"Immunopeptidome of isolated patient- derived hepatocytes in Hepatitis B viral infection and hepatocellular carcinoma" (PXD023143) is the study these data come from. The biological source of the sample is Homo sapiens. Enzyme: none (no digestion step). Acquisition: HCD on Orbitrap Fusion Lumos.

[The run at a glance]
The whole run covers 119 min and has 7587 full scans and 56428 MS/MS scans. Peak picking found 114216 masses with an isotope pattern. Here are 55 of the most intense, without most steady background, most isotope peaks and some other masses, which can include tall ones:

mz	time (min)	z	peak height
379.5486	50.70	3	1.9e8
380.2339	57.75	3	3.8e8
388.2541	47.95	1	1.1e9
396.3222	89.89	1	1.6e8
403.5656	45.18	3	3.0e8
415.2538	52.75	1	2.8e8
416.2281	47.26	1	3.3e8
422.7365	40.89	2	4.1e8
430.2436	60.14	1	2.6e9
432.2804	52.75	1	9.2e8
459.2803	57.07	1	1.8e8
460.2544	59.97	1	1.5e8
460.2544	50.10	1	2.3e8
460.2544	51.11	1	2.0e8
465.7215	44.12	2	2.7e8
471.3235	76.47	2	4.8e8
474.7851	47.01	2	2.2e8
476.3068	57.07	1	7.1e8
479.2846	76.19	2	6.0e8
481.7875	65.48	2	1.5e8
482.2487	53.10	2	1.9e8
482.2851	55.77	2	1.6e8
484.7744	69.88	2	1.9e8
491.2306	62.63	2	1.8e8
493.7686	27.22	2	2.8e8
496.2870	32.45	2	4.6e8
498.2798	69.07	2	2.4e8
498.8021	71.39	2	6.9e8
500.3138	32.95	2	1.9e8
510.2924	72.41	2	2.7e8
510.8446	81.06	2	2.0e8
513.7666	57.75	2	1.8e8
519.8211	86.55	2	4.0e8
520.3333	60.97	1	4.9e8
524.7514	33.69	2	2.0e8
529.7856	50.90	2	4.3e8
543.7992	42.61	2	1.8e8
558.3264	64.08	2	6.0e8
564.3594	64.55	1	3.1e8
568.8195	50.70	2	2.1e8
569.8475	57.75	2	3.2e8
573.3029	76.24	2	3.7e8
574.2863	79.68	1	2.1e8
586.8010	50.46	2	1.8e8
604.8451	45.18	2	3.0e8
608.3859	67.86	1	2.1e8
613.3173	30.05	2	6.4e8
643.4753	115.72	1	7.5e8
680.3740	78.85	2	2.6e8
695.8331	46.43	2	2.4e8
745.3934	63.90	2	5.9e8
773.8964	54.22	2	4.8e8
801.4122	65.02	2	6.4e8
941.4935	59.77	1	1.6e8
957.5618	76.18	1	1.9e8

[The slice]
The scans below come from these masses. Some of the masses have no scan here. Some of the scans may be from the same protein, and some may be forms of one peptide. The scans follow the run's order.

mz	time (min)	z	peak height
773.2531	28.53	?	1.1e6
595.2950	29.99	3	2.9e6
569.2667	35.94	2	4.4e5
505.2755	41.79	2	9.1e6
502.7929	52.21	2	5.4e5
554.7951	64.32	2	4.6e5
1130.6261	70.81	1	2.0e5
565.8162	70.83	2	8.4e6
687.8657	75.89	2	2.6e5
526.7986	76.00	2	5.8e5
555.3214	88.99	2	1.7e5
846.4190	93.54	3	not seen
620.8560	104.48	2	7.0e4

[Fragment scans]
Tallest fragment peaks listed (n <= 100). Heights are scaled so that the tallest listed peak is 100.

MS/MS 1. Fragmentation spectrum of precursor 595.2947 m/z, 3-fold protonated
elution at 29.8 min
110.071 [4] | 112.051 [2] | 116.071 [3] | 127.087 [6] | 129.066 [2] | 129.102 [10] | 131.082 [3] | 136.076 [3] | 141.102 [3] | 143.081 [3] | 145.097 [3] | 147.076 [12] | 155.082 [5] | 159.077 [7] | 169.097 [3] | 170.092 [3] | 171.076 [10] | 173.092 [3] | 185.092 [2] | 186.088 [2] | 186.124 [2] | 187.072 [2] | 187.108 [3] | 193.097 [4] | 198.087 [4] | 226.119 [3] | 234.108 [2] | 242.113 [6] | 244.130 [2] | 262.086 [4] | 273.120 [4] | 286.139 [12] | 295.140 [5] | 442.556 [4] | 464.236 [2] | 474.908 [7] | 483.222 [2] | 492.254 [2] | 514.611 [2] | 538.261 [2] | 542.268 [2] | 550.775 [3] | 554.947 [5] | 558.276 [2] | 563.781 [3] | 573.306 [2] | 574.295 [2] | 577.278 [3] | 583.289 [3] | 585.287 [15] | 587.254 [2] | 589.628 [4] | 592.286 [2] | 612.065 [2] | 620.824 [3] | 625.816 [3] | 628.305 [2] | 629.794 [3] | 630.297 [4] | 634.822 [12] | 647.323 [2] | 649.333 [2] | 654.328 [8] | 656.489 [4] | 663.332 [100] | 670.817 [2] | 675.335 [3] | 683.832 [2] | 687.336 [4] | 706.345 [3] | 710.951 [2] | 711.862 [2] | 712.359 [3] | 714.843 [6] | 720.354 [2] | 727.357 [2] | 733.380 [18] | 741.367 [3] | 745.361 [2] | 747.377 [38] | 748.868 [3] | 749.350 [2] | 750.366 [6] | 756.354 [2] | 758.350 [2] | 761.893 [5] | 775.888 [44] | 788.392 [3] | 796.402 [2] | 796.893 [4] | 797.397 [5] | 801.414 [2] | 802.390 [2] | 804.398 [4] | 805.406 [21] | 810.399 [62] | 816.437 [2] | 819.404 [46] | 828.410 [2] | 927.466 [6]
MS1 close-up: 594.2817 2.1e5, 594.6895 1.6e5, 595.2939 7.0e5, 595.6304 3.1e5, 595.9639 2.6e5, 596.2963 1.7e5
Peptide call: no confident match

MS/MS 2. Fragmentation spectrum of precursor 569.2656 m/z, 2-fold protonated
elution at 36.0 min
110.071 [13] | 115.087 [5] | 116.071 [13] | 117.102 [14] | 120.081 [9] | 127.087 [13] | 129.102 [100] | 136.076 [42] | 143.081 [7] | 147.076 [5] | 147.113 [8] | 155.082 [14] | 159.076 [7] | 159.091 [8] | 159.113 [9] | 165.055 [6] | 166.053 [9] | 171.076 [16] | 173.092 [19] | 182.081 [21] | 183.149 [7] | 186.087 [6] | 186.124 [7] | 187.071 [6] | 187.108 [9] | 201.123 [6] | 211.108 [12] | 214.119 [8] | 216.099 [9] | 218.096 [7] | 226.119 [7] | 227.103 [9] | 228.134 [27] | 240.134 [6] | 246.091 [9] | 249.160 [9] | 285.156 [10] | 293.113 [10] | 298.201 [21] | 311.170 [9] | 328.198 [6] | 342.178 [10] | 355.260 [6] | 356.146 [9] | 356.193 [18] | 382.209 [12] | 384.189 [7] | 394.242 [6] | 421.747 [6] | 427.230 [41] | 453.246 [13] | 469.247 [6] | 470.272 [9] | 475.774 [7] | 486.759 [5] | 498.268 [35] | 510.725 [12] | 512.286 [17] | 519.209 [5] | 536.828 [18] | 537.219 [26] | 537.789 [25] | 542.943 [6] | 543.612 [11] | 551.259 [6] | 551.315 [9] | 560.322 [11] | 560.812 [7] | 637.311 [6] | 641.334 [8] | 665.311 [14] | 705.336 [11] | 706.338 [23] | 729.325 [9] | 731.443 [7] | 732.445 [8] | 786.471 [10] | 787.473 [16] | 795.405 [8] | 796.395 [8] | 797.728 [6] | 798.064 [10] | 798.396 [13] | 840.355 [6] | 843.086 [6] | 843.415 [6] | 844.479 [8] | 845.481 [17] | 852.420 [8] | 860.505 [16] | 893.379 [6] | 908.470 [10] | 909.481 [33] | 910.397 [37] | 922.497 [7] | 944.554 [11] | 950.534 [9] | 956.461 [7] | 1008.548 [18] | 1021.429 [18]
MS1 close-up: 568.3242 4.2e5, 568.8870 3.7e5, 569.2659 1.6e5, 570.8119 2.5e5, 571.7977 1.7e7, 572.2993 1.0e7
Peptide call: VQNMKPEEY
Confidence: 0.99
Source protein: Interferon-induced helicase C domain-containing protein 1 (IFIH1, Q9BYX4)
Assigned peaks: 136.076 [imm. Y]; 182.081 [y(1)]; 211.108 [b(2)-NH3]; 228.134 [b(2)]; 293.113 [y(2)-H2O]; 342.178 [b(3)]; 510.725 [y(8)-H2O^2+]; 519.209 [y(4)-H2O]; 537.219 [y(4)]; 665.311 [y(5)]; 893.379 [y(7)-NH3]; 910.397 [y(7)]; 1021.429 [y(8)-NH3]

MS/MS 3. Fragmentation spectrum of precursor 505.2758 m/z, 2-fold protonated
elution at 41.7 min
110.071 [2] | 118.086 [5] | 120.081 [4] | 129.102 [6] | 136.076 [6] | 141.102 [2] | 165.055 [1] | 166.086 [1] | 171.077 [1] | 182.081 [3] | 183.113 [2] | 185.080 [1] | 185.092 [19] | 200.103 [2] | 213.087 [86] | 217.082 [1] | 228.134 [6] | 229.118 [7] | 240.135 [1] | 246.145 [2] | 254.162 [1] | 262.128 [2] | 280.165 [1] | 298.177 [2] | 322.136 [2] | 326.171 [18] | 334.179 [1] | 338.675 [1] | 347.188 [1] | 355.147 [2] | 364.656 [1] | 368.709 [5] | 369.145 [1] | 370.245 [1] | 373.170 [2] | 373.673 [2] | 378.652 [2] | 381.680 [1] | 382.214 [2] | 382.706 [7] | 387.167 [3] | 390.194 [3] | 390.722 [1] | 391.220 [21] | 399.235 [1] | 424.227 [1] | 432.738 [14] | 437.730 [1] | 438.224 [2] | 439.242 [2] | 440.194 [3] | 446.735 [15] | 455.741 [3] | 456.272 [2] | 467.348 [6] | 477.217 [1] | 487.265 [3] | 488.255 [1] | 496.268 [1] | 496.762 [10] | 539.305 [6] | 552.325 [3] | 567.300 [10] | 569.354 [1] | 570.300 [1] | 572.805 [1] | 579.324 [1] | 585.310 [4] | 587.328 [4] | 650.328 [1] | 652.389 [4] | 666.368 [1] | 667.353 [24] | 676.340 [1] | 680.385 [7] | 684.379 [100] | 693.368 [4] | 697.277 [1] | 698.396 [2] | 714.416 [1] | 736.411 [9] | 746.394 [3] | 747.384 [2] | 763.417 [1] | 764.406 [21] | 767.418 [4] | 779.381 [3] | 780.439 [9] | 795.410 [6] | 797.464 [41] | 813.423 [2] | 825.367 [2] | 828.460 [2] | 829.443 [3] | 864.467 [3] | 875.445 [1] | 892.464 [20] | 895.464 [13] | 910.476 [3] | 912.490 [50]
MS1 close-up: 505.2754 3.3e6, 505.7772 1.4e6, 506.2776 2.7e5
Peptide call: PDLPRNAQV
Confidence: 0.99
Source protein: Phosphatidylinositol 3-kinase catalytic subunit type 3 (PIK3C3, Q8NEB9)
Assigned peaks: 118.086 [y(1)]; 185.092 [a(2)]; 200.103 [internal AQ]; 213.087 [b(2)]; 228.134 [y(2)-H2O]; 229.118 [y(2)-NH3]; 246.145 [y(2)]; 254.162 [internal PR]; 298.177 [a(3)]; 326.171 [b(3)]; 334.179 [y(6)-NH3^2+]; 338.675 [b(6)-NH3^2+]; 347.188 [b(6)^2+]; 382.706 [b(7)^2+]; 390.722 [y(7)-NH3^2+]; 399.235 [y(7)^2+]; 437.730 [b(8)-H2O^2+]; 438.224 [b(8)-NH3^2+]; 439.242 [internal PRNA]; 446.735 [b(8)^2+]; 496.268 [precursor-H2O^2+]; 496.762 [precursor-NH3^2+]; 567.300 [internal PRNAQ]; 570.300 [y(5)-NH3]; 579.324 [b(5)]; 587.328 [y(5)]; 667.353 [y(6)-NH3]; 676.340 [b(6)-NH3]; 684.379 [y(6)]; 693.368 [b(6)]; 736.411 [a(7)]; 746.394 [b(7)-H2O]; 747.384 [b(7)-NH3]; 764.406 [b(7)]; 780.439 [y(7)-NH3]; 797.464 [y(7)]; 864.467 [a(8)]; 875.445 [b(8)-NH3]; 892.464 [b(8)]; 895.464 [y(8)-NH3]; 912.490 [y(8)]

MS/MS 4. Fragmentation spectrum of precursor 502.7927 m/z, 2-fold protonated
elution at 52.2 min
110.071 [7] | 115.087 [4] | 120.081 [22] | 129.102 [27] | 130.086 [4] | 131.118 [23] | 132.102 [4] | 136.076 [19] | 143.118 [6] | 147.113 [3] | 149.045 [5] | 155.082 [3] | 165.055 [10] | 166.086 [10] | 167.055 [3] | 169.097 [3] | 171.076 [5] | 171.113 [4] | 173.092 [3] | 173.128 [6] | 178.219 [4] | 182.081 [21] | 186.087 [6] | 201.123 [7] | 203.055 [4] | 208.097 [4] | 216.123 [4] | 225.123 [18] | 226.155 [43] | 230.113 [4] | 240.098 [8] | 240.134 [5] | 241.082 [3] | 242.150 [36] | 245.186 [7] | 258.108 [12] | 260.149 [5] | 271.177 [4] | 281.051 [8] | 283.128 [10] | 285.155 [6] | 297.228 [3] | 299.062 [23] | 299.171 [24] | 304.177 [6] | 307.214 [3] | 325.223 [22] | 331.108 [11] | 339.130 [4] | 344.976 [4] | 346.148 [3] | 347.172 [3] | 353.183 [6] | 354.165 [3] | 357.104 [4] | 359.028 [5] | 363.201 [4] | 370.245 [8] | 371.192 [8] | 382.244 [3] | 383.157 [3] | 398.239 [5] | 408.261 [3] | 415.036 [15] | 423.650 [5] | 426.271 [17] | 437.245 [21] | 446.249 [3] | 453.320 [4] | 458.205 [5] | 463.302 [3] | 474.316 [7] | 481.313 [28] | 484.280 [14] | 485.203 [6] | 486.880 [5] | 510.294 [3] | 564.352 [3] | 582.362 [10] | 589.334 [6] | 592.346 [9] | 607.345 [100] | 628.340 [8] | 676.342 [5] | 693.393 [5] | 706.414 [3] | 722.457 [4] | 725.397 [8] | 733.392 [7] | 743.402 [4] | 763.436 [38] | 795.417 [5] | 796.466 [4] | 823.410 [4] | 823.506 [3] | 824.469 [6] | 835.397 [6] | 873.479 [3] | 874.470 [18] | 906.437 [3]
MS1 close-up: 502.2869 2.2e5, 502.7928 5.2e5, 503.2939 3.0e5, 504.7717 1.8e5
Peptide call: IQGVPKVTY
Confidence: 0.99
Source protein: RNA N(6)-adenosine-methyltransferase METTL16 (METTL16, Q86W50)
Assigned peaks: 136.076 [imm. Y]; 182.081 [y(1)]; 225.123 [b(2)-NH3]; 242.150 [b(2)]; 271.177 [a(3)]; 283.128 [y(2)]; 285.155 [internal QGV]; 299.171 [b(3)]; 304.177 [y(5)^2+]; 325.223 [internal VPK]; 370.245 [a(4)]; 382.244 [internal GVPK]; 398.239 [b(4)]; 426.271 [internal PKVT]; 437.245 [y(8)-H2O^2+]; 446.249 [y(8)^2+]; 510.294 [y(4)]; 589.334 [y(5)-H2O]; 607.345 [y(5)]; 706.414 [y(6)]; 722.457 [b(7)]; 763.436 [y(7)]; 823.506 [b(8)]; 873.479 [y(8)-H2O]; 874.470 [y(8)-NH3]

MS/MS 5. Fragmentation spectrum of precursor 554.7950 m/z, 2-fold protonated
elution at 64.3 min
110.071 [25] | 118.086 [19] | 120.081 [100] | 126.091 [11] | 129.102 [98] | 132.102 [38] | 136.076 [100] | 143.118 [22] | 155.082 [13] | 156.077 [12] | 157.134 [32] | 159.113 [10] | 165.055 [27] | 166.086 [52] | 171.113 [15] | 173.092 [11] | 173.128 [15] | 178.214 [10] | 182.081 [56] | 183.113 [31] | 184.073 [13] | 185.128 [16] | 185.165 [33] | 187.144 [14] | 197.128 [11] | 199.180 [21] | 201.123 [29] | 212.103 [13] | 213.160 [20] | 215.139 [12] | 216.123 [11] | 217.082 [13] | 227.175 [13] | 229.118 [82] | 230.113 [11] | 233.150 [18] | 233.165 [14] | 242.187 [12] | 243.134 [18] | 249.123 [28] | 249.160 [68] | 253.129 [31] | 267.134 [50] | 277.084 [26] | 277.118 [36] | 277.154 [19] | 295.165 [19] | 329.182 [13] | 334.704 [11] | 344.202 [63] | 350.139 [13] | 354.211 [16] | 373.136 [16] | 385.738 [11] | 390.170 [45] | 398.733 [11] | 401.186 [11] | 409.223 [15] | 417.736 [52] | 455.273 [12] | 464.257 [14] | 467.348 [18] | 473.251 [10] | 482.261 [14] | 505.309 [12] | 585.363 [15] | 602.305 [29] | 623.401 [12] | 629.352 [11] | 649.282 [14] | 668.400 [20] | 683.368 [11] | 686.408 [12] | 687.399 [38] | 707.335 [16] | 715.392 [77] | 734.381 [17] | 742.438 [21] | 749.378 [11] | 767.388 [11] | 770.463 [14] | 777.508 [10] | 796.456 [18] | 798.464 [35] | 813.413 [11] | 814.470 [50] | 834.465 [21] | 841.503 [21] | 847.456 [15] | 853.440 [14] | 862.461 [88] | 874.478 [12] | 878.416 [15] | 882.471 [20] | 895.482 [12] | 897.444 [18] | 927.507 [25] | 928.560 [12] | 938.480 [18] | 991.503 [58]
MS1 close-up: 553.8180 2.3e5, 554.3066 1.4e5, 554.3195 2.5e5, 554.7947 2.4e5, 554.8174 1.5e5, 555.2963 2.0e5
Peptide call: GLQRM(ox)IFEV
Confidence: 0.99
Source protein: Phagosome assembly factor 1 (PHAF1, Q9BSU1)
Assigned peaks: 118.086 [y(1)]; 120.081 [imm. F]; 143.118 [a(2)]; 171.113 [b(2)]; 229.118 [y(2)-H2O]; 455.273 [b(4)]; 602.305 [b(5)]; 687.399 [a(6)]; 715.392 [b(6)]; 798.464 [b(7)-CH4SO]; 834.465 [a(7)]; 862.461 [b(7)]; 874.478 [y(7)-CH4SO]; 927.507 [b(8)-CH4SO]; 938.480 [y(7)]; 991.503 [b(8)]

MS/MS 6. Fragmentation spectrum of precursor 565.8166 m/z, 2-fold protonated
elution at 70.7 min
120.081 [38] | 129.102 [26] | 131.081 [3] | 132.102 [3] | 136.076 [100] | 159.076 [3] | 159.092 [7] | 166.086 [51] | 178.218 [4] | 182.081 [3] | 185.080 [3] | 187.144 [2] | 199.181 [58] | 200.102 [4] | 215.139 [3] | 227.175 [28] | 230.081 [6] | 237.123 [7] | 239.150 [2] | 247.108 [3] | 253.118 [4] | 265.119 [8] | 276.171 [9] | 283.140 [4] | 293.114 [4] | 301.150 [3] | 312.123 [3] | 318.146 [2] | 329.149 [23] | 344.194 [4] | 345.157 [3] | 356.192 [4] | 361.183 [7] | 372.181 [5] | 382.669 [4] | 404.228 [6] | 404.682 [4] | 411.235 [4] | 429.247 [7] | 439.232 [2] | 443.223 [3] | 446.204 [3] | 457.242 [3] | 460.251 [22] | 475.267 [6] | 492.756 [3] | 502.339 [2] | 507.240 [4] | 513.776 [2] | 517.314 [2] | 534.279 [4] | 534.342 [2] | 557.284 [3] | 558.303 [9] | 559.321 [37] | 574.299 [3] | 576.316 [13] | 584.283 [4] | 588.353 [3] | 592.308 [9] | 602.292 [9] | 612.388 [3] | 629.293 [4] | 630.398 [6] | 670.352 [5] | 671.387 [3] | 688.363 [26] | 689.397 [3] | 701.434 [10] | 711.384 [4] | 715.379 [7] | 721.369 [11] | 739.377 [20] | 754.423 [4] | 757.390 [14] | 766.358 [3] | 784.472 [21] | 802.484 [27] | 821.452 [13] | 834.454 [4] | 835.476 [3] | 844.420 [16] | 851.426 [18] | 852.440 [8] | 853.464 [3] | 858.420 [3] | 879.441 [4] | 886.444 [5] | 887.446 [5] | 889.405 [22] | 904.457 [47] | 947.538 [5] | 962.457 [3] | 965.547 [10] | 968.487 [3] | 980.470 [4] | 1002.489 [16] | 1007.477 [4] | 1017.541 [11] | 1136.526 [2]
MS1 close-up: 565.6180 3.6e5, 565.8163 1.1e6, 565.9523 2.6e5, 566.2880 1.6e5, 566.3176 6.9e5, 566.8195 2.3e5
Peptide call: ILFKQATYF
Confidence: 0.99
Source protein: Plasma kallikrein (KLKB1, P03952)
Assigned peaks: 120.081 [imm. F]; 136.076 [imm. Y]; 166.086 [y(1)]; 199.181 [a(2)]; 200.102 [internal QA]; 227.175 [b(2)]; 237.123 [internal TY-CO]; 247.108 [internal TY-H2O]; 265.119 [internal TY]; 276.171 [internal FK]; 283.140 [internal QAT-H2O]; 301.150 [internal QAT]; 329.149 [y(2)]; 404.228 [internal FKQ]; 429.247 [internal KQAT]; 475.267 [internal FKQA]; 502.339 [b(4)]; 517.314 [internal LFKQ]; 612.388 [b(5)-H2O]; 629.293 [y(5)]; 630.398 [b(5)]; 701.434 [b(6)]; 739.377 [y(6)-H2O]; 757.390 [y(6)]; 784.472 [b(7)-H2O]; 802.484 [b(7)]; 886.444 [y(7)-H2O]; 904.457 [y(7)]; 947.538 [b(8)-H2O]; 965.547 [b(8)]; 1017.541 [y(8)]

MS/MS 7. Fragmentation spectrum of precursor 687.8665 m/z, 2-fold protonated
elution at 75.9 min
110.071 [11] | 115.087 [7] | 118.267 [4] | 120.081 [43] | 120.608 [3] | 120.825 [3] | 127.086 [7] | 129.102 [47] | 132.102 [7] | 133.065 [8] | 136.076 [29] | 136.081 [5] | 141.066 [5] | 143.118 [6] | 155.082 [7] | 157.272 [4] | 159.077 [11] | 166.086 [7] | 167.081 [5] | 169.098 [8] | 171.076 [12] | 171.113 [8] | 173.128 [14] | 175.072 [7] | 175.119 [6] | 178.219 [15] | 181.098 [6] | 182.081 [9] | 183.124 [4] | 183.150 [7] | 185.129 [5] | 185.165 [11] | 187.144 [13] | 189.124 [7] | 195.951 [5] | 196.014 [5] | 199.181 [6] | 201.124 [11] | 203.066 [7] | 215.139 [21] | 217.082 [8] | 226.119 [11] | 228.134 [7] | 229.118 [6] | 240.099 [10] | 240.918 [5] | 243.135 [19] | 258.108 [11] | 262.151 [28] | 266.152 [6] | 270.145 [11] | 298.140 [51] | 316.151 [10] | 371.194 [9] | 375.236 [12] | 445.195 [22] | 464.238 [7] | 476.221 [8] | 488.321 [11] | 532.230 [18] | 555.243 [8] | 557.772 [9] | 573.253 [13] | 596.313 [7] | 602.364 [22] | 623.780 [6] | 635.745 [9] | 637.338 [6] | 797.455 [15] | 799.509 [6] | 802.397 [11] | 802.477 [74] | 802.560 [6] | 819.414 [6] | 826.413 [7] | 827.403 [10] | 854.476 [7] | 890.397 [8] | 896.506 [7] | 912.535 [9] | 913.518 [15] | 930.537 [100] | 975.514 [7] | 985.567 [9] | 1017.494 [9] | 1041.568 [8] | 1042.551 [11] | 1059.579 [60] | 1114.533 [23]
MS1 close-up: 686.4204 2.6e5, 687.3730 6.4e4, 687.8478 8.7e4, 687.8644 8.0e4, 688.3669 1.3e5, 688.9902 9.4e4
Peptide call: DSLEQISNLISR
Confidence: 0.99
Source protein: Kynurenine 3-monooxygenase (KMO, O15229)
Assigned peaks: 173.128 [internal SL-CO]; 175.072 [a(2)]; 175.119 [y(1)]; 201.124 [internal SL]; 203.066 [b(2)]; 215.139 [internal LE-CO]; 228.134 [internal NL]; 240.099 [internal EQ-H2O]; 243.135 [internal LE]; 258.108 [internal EQ]; 262.151 [y(2)]; 298.140 [b(3)-H2O]; 316.151 [b(3)]; 371.194 [internal LEQ]; 375.236 [y(3)]; 445.195 [b(4)]; 488.321 [y(4)]; 555.243 [b(5)-H2O]; 573.253 [b(5)]; 602.364 [y(5)]; 802.477 [y(7)]; 912.535 [y(8)-H2O]; 913.518 [y(8)-NH3]; 930.537 [y(8)]; 1041.568 [y(9)-H2O]; 1042.551 [y(9)-NH3]; 1059.579 [y(9)]

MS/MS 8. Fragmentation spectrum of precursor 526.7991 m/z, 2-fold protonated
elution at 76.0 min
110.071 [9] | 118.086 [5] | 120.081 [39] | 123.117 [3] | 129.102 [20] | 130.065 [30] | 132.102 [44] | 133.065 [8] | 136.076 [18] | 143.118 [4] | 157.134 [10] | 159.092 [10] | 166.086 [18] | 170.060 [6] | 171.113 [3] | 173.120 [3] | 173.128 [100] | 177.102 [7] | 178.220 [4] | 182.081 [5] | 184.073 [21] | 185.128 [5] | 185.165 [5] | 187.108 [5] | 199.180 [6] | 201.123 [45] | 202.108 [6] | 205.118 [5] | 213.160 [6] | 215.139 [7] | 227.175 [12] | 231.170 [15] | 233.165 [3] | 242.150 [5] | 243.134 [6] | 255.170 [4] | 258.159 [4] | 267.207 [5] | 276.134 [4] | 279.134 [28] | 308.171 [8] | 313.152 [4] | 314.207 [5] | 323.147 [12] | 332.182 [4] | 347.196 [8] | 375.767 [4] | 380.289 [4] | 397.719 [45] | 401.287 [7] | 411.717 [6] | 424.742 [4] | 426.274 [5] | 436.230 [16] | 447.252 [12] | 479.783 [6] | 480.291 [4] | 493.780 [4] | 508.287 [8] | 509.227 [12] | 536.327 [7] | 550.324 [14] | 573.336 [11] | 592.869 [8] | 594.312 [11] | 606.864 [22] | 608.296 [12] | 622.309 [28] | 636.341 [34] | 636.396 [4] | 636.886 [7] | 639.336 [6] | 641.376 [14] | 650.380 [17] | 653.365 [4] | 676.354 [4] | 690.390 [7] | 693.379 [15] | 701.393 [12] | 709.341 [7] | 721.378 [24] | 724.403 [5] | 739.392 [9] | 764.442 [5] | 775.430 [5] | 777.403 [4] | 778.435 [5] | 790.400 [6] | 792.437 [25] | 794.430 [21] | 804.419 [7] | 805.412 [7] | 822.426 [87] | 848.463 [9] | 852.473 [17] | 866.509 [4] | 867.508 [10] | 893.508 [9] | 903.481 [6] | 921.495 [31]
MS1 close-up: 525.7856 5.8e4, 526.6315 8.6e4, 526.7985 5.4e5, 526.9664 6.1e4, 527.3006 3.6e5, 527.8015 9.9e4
Peptide call: SLIGHQWVL
Confidence: 0.99
Source protein: Plasma kallikrein (KLKB1, P03952)
Assigned peaks: 110.071 [imm. H]; 132.102 [y(1)]; 159.092 [imm. W]; 173.128 [a(2)]; 201.123 [b(2)]; 213.160 [y(2)-H2O]; 231.170 [y(2)]; 308.171 [internal IGH]; 314.207 [b(3)]; 323.147 [internal GHQ]; 411.717 [b(7)^2+]; 436.230 [internal IGHQ]; 480.291 [a(5)]; 508.287 [b(5)]; 509.227 [internal GHQW]; 636.341 [b(6)]; 739.392 [y(6)]; 794.430 [a(7)]; 804.419 [b(7)-H2O]; 822.426 [b(7)]; 852.473 [y(7)]; 903.481 [b(8)-H2O]; 921.495 [b(8)]

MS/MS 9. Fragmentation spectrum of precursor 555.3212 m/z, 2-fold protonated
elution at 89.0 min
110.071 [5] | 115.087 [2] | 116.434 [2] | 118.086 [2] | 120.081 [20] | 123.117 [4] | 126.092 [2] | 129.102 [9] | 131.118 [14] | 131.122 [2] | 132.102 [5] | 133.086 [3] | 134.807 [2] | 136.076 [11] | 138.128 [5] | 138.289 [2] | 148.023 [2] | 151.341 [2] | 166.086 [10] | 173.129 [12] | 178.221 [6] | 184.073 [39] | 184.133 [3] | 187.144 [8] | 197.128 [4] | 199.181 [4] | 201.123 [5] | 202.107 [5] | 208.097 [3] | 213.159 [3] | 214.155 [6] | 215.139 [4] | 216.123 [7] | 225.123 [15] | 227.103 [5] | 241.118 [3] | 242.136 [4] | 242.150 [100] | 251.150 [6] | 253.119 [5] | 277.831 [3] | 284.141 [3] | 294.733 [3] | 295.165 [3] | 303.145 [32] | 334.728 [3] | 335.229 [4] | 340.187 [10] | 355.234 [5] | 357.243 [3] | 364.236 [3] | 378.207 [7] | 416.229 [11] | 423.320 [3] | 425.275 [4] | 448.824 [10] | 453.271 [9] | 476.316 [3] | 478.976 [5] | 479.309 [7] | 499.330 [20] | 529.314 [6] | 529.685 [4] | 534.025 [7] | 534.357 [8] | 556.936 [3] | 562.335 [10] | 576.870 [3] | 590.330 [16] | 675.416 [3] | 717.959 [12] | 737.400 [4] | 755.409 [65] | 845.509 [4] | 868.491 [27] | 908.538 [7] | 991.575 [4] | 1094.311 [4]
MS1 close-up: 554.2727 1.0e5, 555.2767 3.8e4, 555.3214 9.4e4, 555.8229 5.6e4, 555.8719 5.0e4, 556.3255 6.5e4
Peptide call: LQIPEIIHF
Confidence: 0.99
Source protein: Kelch-like protein 22 (KLHL22, Q53GT1)
Assigned peaks: 110.071 [imm. H]; 120.081 [imm. F]; 166.086 [y(1)]; 214.155 [a(2)]; 225.123 [b(2)-NH3]; 227.103 [internal PE]; 242.150 [b(2)]; 251.150 [internal IH]; 303.145 [y(2)]; 340.187 [internal IPE]; 355.234 [b(3)]; 364.236 [internal IIH]; 378.207 [y(6)^2+]; 416.229 [y(3)]; 453.271 [internal IPEI]; 529.314 [y(4)]; 590.330 [internal PEIIH]; 737.400 [y(6)-H2O]; 755.409 [y(6)]; 868.491 [y(7)]

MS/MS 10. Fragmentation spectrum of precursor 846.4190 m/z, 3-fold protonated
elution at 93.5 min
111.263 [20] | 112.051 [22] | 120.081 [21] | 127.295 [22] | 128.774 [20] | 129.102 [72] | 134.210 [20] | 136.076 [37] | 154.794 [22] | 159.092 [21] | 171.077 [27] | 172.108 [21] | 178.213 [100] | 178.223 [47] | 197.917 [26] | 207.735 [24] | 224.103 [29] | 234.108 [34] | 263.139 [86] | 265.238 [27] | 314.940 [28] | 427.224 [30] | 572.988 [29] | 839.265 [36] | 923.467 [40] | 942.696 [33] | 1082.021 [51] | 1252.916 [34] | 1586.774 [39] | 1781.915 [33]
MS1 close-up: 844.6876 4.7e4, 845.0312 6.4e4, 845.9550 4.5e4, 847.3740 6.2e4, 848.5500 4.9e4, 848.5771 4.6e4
Peptide call: no peptide assigned

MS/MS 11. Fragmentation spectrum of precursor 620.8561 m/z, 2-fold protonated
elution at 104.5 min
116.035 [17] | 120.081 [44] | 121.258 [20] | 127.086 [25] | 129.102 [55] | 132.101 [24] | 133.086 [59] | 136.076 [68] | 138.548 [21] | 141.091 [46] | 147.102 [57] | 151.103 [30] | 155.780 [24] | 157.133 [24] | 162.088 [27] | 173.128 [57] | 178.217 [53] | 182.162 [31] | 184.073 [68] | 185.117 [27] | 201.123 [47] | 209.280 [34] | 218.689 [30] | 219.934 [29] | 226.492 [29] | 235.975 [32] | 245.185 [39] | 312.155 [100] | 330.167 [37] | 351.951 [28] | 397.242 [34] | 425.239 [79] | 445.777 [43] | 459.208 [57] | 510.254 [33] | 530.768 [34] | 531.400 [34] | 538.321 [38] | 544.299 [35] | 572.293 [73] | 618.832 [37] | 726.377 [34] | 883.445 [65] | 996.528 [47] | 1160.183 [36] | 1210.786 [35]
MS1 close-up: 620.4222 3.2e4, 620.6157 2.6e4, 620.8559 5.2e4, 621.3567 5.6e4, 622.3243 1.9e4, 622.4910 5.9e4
Peptide call: SLEELPVDIIL
Confidence: 0.99
Source protein: Coatomer subunit gamma-1 (COPG1, Q9Y678)
Assigned peaks: 132.101 [y(1)]; 173.128 [a(2)]; 201.123 [b(2)]; 245.185 [y(2)]; 312.155 [b(3)-H2O]; 330.167 [b(3)]; 425.239 [internal LPVD]; 459.208 [b(4)]; 538.321 [internal PVDII]; 544.299 [a(5)]; 572.293 [b(5)]; 883.445 [b(8)]; 996.528 [b(9)]

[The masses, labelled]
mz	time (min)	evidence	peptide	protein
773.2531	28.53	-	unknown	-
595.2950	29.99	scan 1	unknown	-
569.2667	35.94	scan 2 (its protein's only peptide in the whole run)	VQNMKPEEY	IFIH1 (rests on one peptide)
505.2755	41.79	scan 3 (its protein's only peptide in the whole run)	PDLPRNAQV	PIK3C3 (rests on one peptide)
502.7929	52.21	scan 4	IQGVPKVTY	METTL16
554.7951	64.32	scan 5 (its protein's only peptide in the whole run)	GLQRM(ox)IFEV	PHAF1 (rests on one peptide)
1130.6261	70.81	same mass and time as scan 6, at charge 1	ILFKQATYF	KLKB1
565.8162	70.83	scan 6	ILFKQATYF	KLKB1
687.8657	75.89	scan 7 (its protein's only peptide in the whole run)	DSLEQISNLISR	KMO (rests on one peptide)
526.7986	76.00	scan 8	SLIGHQWVL	KLKB1
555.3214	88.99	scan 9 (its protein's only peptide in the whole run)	LQIPEIIHF	KLHL22 (rests on one peptide)
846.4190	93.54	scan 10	unknown	-
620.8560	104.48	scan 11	SLEELPVDIIL	COPG1

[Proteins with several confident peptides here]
- Scans 6 and 8: 2 peptides of Plasma kallikrein (KLKB1, P03952). These scans cover residues 2-10 and 422-430 of its 638 residues.